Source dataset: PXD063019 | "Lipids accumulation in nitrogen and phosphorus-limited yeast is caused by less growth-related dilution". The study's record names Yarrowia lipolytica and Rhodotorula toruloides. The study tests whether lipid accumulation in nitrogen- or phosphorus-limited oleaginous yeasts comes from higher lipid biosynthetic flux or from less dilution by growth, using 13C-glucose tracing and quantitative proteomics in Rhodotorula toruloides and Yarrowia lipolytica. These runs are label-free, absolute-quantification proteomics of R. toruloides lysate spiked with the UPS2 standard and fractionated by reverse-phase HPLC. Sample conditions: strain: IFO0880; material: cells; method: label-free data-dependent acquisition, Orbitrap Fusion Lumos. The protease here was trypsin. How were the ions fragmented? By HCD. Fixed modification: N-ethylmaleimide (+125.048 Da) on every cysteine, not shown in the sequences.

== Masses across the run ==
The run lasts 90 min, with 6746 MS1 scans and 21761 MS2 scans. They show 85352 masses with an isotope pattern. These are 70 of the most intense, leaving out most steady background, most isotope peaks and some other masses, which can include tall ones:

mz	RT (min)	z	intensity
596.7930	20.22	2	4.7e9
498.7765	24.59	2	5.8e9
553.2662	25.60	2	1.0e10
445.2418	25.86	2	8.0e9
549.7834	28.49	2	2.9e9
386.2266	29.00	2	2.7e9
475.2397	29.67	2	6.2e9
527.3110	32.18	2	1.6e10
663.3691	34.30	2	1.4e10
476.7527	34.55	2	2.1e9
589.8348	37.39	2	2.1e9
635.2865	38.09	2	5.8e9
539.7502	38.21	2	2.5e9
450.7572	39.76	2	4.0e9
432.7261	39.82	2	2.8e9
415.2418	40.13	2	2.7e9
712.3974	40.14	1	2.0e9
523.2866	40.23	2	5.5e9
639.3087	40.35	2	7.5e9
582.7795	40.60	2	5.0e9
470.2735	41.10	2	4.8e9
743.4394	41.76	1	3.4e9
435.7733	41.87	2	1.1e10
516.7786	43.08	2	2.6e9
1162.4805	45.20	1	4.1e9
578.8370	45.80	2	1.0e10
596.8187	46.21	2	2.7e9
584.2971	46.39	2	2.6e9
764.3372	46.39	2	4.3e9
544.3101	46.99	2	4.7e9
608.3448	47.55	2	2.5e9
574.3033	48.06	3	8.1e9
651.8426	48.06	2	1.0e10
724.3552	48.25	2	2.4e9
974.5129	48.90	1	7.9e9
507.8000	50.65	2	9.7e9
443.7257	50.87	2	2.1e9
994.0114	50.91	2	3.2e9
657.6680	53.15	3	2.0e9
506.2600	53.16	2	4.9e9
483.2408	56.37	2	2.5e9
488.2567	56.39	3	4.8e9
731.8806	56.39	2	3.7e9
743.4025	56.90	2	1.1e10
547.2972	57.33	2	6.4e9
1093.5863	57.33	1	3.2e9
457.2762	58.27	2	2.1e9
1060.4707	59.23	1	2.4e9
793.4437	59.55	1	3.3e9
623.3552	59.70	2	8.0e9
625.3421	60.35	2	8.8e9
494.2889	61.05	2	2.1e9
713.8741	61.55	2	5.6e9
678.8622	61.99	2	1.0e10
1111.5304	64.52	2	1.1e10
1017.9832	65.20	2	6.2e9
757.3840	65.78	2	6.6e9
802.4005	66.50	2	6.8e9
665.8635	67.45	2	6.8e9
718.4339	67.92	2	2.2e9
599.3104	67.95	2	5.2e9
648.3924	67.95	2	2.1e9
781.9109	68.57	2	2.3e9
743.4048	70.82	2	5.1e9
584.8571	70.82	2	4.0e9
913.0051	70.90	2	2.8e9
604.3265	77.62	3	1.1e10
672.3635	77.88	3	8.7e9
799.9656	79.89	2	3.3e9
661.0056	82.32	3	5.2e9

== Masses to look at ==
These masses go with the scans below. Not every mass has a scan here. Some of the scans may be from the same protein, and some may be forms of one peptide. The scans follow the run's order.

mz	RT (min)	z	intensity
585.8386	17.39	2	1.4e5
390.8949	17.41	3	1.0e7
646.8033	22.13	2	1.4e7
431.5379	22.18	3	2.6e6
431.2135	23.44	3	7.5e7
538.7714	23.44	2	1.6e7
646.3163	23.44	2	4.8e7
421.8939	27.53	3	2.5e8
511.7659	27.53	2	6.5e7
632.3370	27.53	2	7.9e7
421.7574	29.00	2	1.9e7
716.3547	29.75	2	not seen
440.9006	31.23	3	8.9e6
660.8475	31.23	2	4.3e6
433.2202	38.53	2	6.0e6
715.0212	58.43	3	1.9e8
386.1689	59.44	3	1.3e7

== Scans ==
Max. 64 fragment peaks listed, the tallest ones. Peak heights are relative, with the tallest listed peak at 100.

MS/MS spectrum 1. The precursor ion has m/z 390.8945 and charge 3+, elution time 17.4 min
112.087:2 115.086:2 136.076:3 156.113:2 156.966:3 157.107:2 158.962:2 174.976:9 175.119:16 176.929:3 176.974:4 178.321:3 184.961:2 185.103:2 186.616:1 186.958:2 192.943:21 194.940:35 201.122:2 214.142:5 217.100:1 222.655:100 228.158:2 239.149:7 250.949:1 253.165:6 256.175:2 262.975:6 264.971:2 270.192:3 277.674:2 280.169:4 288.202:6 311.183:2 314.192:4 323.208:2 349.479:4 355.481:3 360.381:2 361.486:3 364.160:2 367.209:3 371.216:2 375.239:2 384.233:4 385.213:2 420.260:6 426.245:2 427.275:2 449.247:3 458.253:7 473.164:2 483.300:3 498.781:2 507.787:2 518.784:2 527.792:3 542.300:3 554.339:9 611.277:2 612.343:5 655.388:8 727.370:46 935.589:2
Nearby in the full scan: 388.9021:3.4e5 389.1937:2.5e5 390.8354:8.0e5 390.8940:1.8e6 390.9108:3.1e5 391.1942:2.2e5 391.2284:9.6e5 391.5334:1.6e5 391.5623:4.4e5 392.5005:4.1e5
Call: VRQVEDLRR, probable, 95%
Protein: ATP-dependent RNA helicase (FGENESH: predicted gene_1.321, A0A0K3C7L1)
Assigned peaks: 222.66 = y3 2+, 727.37 = b6, 175.12 = y1, 458.25 = y7 2+, 239.15 = b2-NH3, 214.14 = y3-NH3 2+, 612.34 = b5, 280.17 = y4 2+, 314.19 = y2-NH3, 384.23 = b3, 542.30 = y4-NH3, 527.79 = y8-NH3 2+, 367.21 = b3-NH3, 483.30 = b4, 270.19 = internal LR, 449.25 = y7-H2O 2+, 385.21 = p-NH3 3+, 498.78 = b8 2+, 427.28 = y3-NH3, 256.18 = b2, 157.11 = y1-H2O, 112.09 = imm. R-NH3

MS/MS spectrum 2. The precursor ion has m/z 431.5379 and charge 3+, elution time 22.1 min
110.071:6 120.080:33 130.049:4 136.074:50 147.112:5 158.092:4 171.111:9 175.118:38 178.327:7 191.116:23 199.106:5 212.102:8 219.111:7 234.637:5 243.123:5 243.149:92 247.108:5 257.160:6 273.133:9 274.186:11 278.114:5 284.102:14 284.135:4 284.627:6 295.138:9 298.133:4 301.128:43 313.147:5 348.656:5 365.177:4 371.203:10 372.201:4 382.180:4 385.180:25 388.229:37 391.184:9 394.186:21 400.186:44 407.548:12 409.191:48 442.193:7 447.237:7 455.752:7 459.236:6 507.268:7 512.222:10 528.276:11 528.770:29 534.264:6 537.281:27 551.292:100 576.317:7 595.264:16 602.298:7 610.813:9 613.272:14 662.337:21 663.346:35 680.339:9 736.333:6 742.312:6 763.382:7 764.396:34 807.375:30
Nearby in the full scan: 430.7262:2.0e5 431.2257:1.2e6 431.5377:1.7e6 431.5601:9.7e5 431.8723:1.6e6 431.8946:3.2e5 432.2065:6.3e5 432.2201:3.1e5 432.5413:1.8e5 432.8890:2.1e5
Call: YHPNTEYNVR, secure, 99%
Protein: Casein kinase II subunit alpha (Rt10032_c11g4401, A0A511KLM5)
Assigned peaks: 551.29 = y4, 136.07 = imm. Y, 301.13 = b2, 175.12 = y1, 388.23 = y3, 595.26 = b5-H2O, 613.27 = b5, 274.19 = y2, 371.20 = y3-NH3, 512.22 = b4, 680.34 = y5, 295.14 = internal PNT-H2O, 273.13 = a2, 442.19 = internal PNTE, 110.07 = imm. H, 742.31 = b6, 534.26 = y4-NH3, 257.16 = y2-NH3, 313.15 = internal PNT, 298.13 = b5-H2O 2+, 158.09 = y1-NH3

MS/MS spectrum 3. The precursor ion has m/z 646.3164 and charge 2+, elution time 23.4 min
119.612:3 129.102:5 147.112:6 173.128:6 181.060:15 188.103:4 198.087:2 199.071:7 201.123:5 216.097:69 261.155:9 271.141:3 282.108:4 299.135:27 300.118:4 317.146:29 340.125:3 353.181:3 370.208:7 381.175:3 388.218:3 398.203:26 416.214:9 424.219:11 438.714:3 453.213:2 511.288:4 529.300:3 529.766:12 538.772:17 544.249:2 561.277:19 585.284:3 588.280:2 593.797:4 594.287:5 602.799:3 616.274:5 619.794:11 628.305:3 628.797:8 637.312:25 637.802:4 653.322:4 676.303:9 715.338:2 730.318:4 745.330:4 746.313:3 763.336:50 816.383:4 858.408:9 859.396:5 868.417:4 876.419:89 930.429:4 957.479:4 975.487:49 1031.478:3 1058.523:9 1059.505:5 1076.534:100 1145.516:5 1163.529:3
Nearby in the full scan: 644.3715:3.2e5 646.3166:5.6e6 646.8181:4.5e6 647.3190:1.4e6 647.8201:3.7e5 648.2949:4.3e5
Call: SQTVLSDHYNK, secure, 99%
Protein: ATP-dependent RNA helicase (FGENESH: predicted gene_1.321, A0A0K3C7L1)
Assigned peaks: 1076.53 = y9, 876.42 = y7, 216.10 = b2, 763.34 = y6, 975.49 = y8, 317.15 = b3, 299.14 = b3-H2O, 398.20 = b4-H2O, 637.31 = p-H2O 2+, 561.28 = y4, 538.77 = y9 2+, 529.77 = y9-H2O 2+, 424.22 = y3, 416.21 = b4, 676.30 = y5, 261.16 = y2, 858.41 = y7-H2O, 1058.52 = y9-H2O, 199.07 = b2-NH3, 173.13 = internal TV-CO, 147.11 = y1, 594.29 = y10-NH3 2+, 1145.52 = b10, 859.40 = y7-NH3, 129.10 = y1-H2O, 201.12 = internal TV, 1059.51 = y9-NH3, 868.42 = b8, 511.29 = b5-H2O, 593.80 = y10-H2O 2+, 637.80 = p-NH3 2+, 957.48 = y8-H2O, 188.10 = a2, 745.33 = y6-H2O, 300.12 = b3-NH3, 1031.48 = b9, 438.71 = y7 2+, 388.22 = a4, 340.13 = internal SDH, 529.30 = b5, 746.31 = y6-NH3, 602.80 = y10 2+, 544.25 = y4-NH3, 198.09 = b2-H2O

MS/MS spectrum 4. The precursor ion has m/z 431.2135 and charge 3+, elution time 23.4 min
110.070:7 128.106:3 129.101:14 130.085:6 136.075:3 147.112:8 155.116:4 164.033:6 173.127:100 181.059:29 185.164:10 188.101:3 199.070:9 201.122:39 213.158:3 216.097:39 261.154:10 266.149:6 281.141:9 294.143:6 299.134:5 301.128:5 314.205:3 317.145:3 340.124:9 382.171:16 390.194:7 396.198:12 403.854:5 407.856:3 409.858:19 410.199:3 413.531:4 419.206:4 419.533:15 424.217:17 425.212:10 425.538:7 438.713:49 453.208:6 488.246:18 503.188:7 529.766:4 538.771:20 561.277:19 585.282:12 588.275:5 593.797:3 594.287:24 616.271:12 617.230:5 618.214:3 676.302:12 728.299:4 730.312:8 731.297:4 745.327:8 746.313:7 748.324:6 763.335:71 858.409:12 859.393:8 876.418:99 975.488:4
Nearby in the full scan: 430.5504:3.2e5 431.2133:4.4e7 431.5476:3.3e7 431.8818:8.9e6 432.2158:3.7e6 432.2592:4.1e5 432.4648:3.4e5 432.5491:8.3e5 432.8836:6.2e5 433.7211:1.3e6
The same neutral mass as scan 3, in a different charge state and at about the same time. Shared peaks include scan 3's y3, y4, y5, y6, y7, y7 2+, y8 and y9 2+.
Call: SQTVLSDHYNK, secure, 99%
Protein: ATP-dependent RNA helicase (FGENESH: predicted gene_1.321, A0A0K3C7L1)
Assigned peaks: 173.13 = internal TV-CO, 876.42 = y7, 763.34 = y6, 438.71 = y7 2+, 216.10 = b2, 201.12 = internal TV, 594.29 = y10-NH3 2+, 538.77 = y9 2+, 561.28 = y4, 488.25 = y8 2+, 424.22 = y3, 382.17 = y6 2+, 129.10 = y1-H2O, 676.30 = y5, 858.41 = y7-H2O, 185.16 = internal VL-CO, 261.15 = y2, 425.21 = p-H2O 3+, 199.07 = b2-NH3, 281.14 = y4 2+, 340.12 = internal SDH, 745.33 = y6-H2O, 147.11 = y1, 859.39 = y7-NH3, 110.07 = imm. H, 746.31 = y6-NH3, 425.54 = p-NH3 3+, 503.19 = internal SDHY, 453.21 = internal LSDH, 130.09 = y1-NH3, 301.13 = internal HY, 299.13 = b3-H2O, 529.77 = y9-H2O 2+, 975.49 = y8, 317.15 = b3, 136.08 = imm. Y, 593.80 = y10-H2O 2+, 188.10 = a2, 213.16 = internal VL, 314.21 = internal TVL

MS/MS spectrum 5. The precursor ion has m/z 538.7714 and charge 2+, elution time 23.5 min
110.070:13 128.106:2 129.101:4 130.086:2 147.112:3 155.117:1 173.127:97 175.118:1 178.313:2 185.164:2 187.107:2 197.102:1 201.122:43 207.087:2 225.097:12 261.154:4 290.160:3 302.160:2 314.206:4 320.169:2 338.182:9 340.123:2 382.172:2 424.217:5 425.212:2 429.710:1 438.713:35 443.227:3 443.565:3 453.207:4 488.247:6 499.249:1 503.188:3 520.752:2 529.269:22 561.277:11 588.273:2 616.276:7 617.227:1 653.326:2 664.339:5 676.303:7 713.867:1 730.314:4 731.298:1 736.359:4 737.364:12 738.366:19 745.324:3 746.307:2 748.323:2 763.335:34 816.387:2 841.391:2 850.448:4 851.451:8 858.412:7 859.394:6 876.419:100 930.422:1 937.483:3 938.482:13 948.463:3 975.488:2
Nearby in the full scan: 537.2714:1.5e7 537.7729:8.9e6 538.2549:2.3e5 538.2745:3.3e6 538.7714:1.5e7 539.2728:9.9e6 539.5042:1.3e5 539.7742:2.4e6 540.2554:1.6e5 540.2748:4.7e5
Relative to scan 3, this peptide measures about 215.09 Da lighter. The two peak together, so the shorter may have broken off the longer in the ion source. Shared peaks include scan 3's y2, y3, y4, y5, y6, y7, y7 2+ and y8. Shifted by that mass: scan 3's b4 to 201.12 (b2 here), b5 to 314.21 (b3 here), b8 to 653.33 (b6 here), b9 to 816.39 (b7 here), b10 to 930.42 (b8 here).
Call: TVLSDHYNK, secure, 99%
Protein: ATP-dependent RNA helicase (FGENESH: predicted gene_1.321, A0A0K3C7L1)
Assigned peaks: 876.42 = y7, 173.13 = a2, 201.12 = b2, 438.71 = y7 2+, 763.34 = y6, 110.07 = imm. H, 561.28 = y4, 676.30 = y5, 858.41 = y7-H2O, 488.25 = y8 2+, 859.39 = y7-NH3, 424.22 = y3, 314.21 = b3, 129.10 = y1-H2O, 261.15 = y2, 453.21 = internal LSDH, 147.11 = y1, 745.32 = y6-H2O, 503.19 = internal SDHY, 746.31 = y6-NH3, 975.49 = y8, 816.39 = b7, 382.17 = y6 2+, 130.09 = y1-NH3, 653.33 = b6, 340.12 = internal SDH, 930.42 = b8, 429.71 = y7-H2O 2+

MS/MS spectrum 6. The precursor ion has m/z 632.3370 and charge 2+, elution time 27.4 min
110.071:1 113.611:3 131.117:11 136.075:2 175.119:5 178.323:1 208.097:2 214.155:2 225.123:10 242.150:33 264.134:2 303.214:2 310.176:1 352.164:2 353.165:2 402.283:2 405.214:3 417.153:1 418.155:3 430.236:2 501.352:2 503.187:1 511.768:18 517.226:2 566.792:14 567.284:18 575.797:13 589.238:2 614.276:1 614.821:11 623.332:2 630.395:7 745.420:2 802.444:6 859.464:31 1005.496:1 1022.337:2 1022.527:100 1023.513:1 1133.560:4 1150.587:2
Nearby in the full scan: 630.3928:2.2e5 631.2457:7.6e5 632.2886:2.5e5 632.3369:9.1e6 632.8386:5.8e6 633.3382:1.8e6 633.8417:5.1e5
Call: IQDNYEVVRK, secure, 99%
Protein: Casein kinase II subunit alpha (Rt10032_c11g4401, A0A511KLM5)
Assigned peaks: 1022.53 = y8, 242.15 = b2, 511.77 = y8 2+, 567.28 = y9-NH3 2+, 566.79 = y9-H2O 2+, 575.80 = y9 2+, 225.12 = b2-NH3, 630.40 = y5, 1133.56 = y9-NH3, 1150.59 = y9, 303.21 = y2, 501.35 = y4, 402.28 = y3, 136.08 = imm. Y, 623.33 = p-H2O 2+, 214.16 = a2, 1005.50 = y8-NH3

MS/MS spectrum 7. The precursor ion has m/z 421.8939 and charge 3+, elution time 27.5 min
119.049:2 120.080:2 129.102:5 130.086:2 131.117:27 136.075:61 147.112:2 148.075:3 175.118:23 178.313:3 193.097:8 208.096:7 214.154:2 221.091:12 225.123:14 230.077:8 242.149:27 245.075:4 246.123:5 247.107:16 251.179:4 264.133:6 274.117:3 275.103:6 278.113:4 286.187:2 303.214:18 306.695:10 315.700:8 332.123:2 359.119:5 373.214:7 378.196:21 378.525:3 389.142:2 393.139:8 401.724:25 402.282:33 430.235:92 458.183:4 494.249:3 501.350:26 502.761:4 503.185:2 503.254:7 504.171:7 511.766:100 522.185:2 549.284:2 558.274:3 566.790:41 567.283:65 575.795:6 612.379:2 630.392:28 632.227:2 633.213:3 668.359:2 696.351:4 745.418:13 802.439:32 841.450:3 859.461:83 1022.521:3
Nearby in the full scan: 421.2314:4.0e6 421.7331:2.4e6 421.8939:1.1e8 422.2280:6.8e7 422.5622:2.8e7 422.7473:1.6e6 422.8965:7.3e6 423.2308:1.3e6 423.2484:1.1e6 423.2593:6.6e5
Same neutral mass as scan 6, in a different charge state and at about the same time. Recurring here: that scan's b2, y2, y3, y4, y5, y8, y8 2+ and y9 2+.
Call: IQDNYEVVRK, secure, 99%
Protein: Casein kinase II subunit alpha (Rt10032_c11g4401, A0A511KLM5)
Assigned peaks: 511.77 = y8 2+, 567.28 = y9-NH3 2+, 136.08 = imm. Y, 566.79 = y9-H2O 2+, 402.28 = y3, 630.39 = y5, 242.15 = b2, 501.35 = y4, 303.21 = y2, 225.12 = b2-NH3, 306.70 = y5-H2O 2+, 393.14 = internal DNY, 230.08 = internal DN, 315.70 = y5 2+, 503.25 = y8-NH3 2+, 575.80 = y9 2+, 129.10 = y1-H2O, 502.76 = y8-H2O 2+, 278.11 = internal NY, 251.18 = y4 2+, 1022.52 = y8, 612.38 = y5-H2O, 214.15 = a2, 147.11 = y1, 522.19 = internal DNYE, 286.19 = y2-NH3, 130.09 = y1-NH3

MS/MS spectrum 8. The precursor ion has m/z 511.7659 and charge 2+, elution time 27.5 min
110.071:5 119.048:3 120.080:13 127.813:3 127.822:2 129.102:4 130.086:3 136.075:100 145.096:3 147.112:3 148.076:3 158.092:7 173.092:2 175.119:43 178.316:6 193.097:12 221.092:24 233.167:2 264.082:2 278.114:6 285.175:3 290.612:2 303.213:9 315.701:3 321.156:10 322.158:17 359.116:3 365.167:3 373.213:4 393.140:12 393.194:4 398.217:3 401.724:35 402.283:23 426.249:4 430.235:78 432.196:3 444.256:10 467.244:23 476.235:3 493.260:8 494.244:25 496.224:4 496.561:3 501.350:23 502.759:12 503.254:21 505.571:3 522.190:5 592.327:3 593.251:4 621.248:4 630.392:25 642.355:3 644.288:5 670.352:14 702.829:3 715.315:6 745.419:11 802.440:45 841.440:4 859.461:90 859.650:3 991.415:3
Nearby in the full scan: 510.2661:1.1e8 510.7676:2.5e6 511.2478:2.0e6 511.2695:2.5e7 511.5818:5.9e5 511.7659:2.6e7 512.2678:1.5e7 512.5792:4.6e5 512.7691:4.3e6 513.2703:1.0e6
Relative to scan 6, this peptide measures about 241.14 Da lighter. The two peak together, so the shorter may have broken off the longer in the ion source. Shared peaks include scan 6's y2, y3, y4 and y5.
Call: DNYEVVRK, probable, 95%
Protein: Casein kinase II subunit alpha (Rt10032_c11g4401, A0A511KLM5)
Assigned peaks: 136.08 = imm. Y, 630.39 = y5, 402.28 = y3, 501.35 = y4, 503.25 = p-NH3 2+, 393.14 = b3, 502.76 = p-H2O 2+, 303.21 = y2, 129.10 = y1-H2O, 621.25 = b5, 315.70 = y5 2+, 147.11 = y1, 130.09 = y1-NH3

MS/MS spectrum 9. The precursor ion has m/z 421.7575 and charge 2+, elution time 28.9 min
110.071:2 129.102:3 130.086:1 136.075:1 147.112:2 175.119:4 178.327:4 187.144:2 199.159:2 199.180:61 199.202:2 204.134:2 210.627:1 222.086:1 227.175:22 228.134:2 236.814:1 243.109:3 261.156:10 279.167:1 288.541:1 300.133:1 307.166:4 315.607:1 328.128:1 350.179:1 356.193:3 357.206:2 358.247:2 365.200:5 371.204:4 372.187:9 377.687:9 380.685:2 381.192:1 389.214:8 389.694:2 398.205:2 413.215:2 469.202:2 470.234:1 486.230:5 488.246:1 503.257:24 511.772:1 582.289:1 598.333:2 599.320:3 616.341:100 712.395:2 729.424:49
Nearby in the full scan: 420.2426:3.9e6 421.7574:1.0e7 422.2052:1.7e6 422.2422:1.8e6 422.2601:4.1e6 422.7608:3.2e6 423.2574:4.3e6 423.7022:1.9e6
Call: ILLNQGGK, uncertain, 50%; or ILINQGGK, uncertain, 50%
Protein: Acyl-CoA dehydrogenase/oxidase, N-terminal and middle domain-containing protein (AAT19DRAFT_12086, A0A2T0AF97)
Assigned peaks (top candidate): 616.34 = y6, 199.18 = a2, 729.42 = y7, 503.26 = y5, 227.18 = b2, 261.16 = y3, 372.19 = y4-NH3, 389.21 = y4, 486.23 = y5-NH3, 371.20 = y4-H2O, 129.10 = y1-H2O, 243.11 = internal NQ, 599.32 = y6-NH3, 356.19 = internal LNQ, 413.22 = internal LNQG, 712.40 = y7-NH3, 147.11 = y1, 204.13 = y2, 228.13 = internal LN, 130.09 = y1-NH3

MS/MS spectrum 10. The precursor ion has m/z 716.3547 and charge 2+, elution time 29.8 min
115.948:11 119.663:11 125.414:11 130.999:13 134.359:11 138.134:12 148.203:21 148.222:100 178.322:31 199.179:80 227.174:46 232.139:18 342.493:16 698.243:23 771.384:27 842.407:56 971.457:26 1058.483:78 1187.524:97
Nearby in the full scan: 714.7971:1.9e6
Call: not identified

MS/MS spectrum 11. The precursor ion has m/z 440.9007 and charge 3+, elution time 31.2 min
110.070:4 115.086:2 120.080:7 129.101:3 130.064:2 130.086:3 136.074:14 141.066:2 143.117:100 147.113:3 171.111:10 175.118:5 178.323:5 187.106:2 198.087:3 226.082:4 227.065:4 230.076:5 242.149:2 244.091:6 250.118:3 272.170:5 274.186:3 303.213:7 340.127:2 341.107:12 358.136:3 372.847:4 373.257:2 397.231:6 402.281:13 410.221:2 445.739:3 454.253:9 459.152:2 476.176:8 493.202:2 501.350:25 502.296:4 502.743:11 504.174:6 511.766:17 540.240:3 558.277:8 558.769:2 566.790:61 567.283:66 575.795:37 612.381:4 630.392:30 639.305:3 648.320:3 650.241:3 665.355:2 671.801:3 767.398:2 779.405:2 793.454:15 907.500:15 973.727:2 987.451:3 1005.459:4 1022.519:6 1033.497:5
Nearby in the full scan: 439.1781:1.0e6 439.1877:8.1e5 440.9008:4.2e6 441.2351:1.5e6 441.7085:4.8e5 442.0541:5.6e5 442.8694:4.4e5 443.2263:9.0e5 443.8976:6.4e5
Relative to scan 7, this peptide measures about 57.02 Da heavier. Shared peaks include scan 7's y1, y2, y3, y4, y5, y8, y8 2+ and y9 2+.
Call: GIQDNYEVVRK, secure, 99%
Protein: Casein kinase II subunit alpha (Rt10032_c11g4401, A0A511KLM5)
Assigned peaks: 143.12 = a2, 567.28 = y9-NH3 2+, 566.79 = y9-H2O 2+, 575.80 = y9 2+, 630.39 = y5, 501.35 = y4, 511.77 = y8 2+, 907.50 = y7, 793.45 = y6, 136.07 = imm. Y, 402.28 = y3, 171.11 = b2, 454.25 = y7 2+, 303.21 = y2, 244.09 = internal QD, 1022.52 = y8, 397.23 = y6 2+, 230.08 = internal DN, 612.38 = y5-H2O, 147.11 = y1, 130.09 = y1-NH3, 129.10 = y1-H2O, 358.14 = internal QDN, 445.74 = y7-NH3 2+, 242.15 = internal IQ

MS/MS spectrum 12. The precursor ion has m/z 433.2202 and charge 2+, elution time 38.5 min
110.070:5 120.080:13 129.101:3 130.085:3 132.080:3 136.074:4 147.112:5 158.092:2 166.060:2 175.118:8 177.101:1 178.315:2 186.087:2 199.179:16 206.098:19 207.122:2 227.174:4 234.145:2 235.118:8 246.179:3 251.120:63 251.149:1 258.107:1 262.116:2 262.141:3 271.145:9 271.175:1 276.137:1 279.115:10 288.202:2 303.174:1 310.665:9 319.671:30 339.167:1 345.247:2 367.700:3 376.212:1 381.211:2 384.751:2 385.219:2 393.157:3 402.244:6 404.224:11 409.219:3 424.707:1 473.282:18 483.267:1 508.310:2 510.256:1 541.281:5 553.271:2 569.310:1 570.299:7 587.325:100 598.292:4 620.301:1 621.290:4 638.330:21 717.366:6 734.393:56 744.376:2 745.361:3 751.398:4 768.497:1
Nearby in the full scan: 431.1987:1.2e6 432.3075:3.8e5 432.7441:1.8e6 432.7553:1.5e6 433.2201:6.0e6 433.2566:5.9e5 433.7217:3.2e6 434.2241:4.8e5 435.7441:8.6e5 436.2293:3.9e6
Call: MFNANLR, secure, 99%
Protein: Proteophosphoglycan ppg4 (FGENESH: predicted gene_9.152, A0A0K3CKI1)
Assigned peaks: 587.33 = y5, 251.12 = a2, 734.39 = y6, 473.28 = y4, 120.08 = imm. F, 279.12 = b2, 175.12 = y1, 570.30 = y5-NH3, 717.37 = y6-NH3, 402.24 = y3, 393.16 = b3, 367.70 = y6 2+, 262.12 = internal FN, 288.20 = y2, 186.09 = internal NA, 385.22 = y3-NH3, 158.09 = y1-NH3, 271.18 = y2-NH3, 424.71 = p-NH3 2+

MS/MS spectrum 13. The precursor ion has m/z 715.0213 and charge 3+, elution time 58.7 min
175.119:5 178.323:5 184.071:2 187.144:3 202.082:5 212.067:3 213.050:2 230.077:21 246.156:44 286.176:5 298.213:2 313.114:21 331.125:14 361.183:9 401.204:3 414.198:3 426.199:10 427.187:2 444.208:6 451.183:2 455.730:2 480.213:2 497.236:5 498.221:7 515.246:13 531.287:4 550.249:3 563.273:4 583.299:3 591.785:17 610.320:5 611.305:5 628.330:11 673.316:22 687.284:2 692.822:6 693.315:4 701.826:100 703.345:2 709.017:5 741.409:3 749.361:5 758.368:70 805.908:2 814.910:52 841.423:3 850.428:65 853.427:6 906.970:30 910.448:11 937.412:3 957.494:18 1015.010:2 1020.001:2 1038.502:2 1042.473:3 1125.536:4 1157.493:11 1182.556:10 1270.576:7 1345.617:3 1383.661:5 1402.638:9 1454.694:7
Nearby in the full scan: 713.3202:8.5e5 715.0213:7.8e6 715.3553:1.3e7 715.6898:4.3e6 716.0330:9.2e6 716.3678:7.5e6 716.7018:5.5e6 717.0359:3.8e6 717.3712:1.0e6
Call: unknown

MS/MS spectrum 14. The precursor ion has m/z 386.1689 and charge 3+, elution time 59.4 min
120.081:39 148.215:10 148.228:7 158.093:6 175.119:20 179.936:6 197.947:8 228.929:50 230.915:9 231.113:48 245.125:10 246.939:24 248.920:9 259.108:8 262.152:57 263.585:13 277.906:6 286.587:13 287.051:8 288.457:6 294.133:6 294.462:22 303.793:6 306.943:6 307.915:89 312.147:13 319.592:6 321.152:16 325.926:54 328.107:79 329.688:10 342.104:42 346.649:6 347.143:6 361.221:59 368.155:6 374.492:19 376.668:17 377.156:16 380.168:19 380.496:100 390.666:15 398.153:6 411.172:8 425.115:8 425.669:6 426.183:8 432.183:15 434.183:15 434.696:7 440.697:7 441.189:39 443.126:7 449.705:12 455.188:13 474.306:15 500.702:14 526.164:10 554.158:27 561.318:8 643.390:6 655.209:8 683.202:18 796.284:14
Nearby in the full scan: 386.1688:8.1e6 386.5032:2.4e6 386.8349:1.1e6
Call: unidentified

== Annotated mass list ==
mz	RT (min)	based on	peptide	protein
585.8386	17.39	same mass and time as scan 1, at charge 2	VRQVEDLRR	ATP-dependent RNA helicase (A0A0K3C7L1)
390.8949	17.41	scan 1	VRQVEDLRR	ATP-dependent RNA helicase (A0A0K3C7L1)
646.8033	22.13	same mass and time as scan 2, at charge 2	YHPNTEYNVR	Casein kinase II subunit alpha (A0A511KLM5)
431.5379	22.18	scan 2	YHPNTEYNVR	Casein kinase II subunit alpha (A0A511KLM5)
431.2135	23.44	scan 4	SQTVLSDHYNK	ATP-dependent RNA helicase (A0A0K3C7L1)
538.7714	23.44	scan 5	TVLSDHYNK	ATP-dependent RNA helicase (A0A0K3C7L1)
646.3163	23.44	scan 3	SQTVLSDHYNK	ATP-dependent RNA helicase (A0A0K3C7L1)
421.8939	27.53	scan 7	IQDNYEVVRK	Casein kinase II subunit alpha (A0A511KLM5)
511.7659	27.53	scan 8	DNYEVVRK	Casein kinase II subunit alpha (A0A511KLM5)
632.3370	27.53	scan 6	IQDNYEVVRK	Casein kinase II subunit alpha (A0A511KLM5)
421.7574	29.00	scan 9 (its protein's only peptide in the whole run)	ILLNQGGK (I or L uncertain)	Acyl-CoA dehydrogenase/oxidase, N-terminal and middle domain-containing protein (A0A2T0AF97) (rests on one peptide)
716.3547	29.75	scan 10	unknown	-
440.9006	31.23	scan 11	GIQDNYEVVRK	Casein kinase II subunit alpha (A0A511KLM5)
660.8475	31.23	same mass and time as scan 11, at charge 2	GIQDNYEVVRK	Casein kinase II subunit alpha (A0A511KLM5)
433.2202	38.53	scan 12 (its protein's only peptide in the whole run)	MFNANLR	Proteophosphoglycan ppg4 (A0A0K3CKI1) (rests on one peptide)
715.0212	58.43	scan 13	unknown	-
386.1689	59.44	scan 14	unknown	-

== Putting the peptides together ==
- Scans 1, 3, 4 and 5: 3 peptides of ATP-dependent RNA helicase (FGENESH: predicted gene_1.321, A0A0K3C7L1). These scans cover residues 523-531 and 593-603 of its 822 residues.
- Scans 2, 6, 7, 8 and 11: 4 peptides of Casein kinase II subunit alpha (Rt10032_c11g4401, A0A511KLM5). These scans cover residues 40-50 and 188-197 of its 351 residues.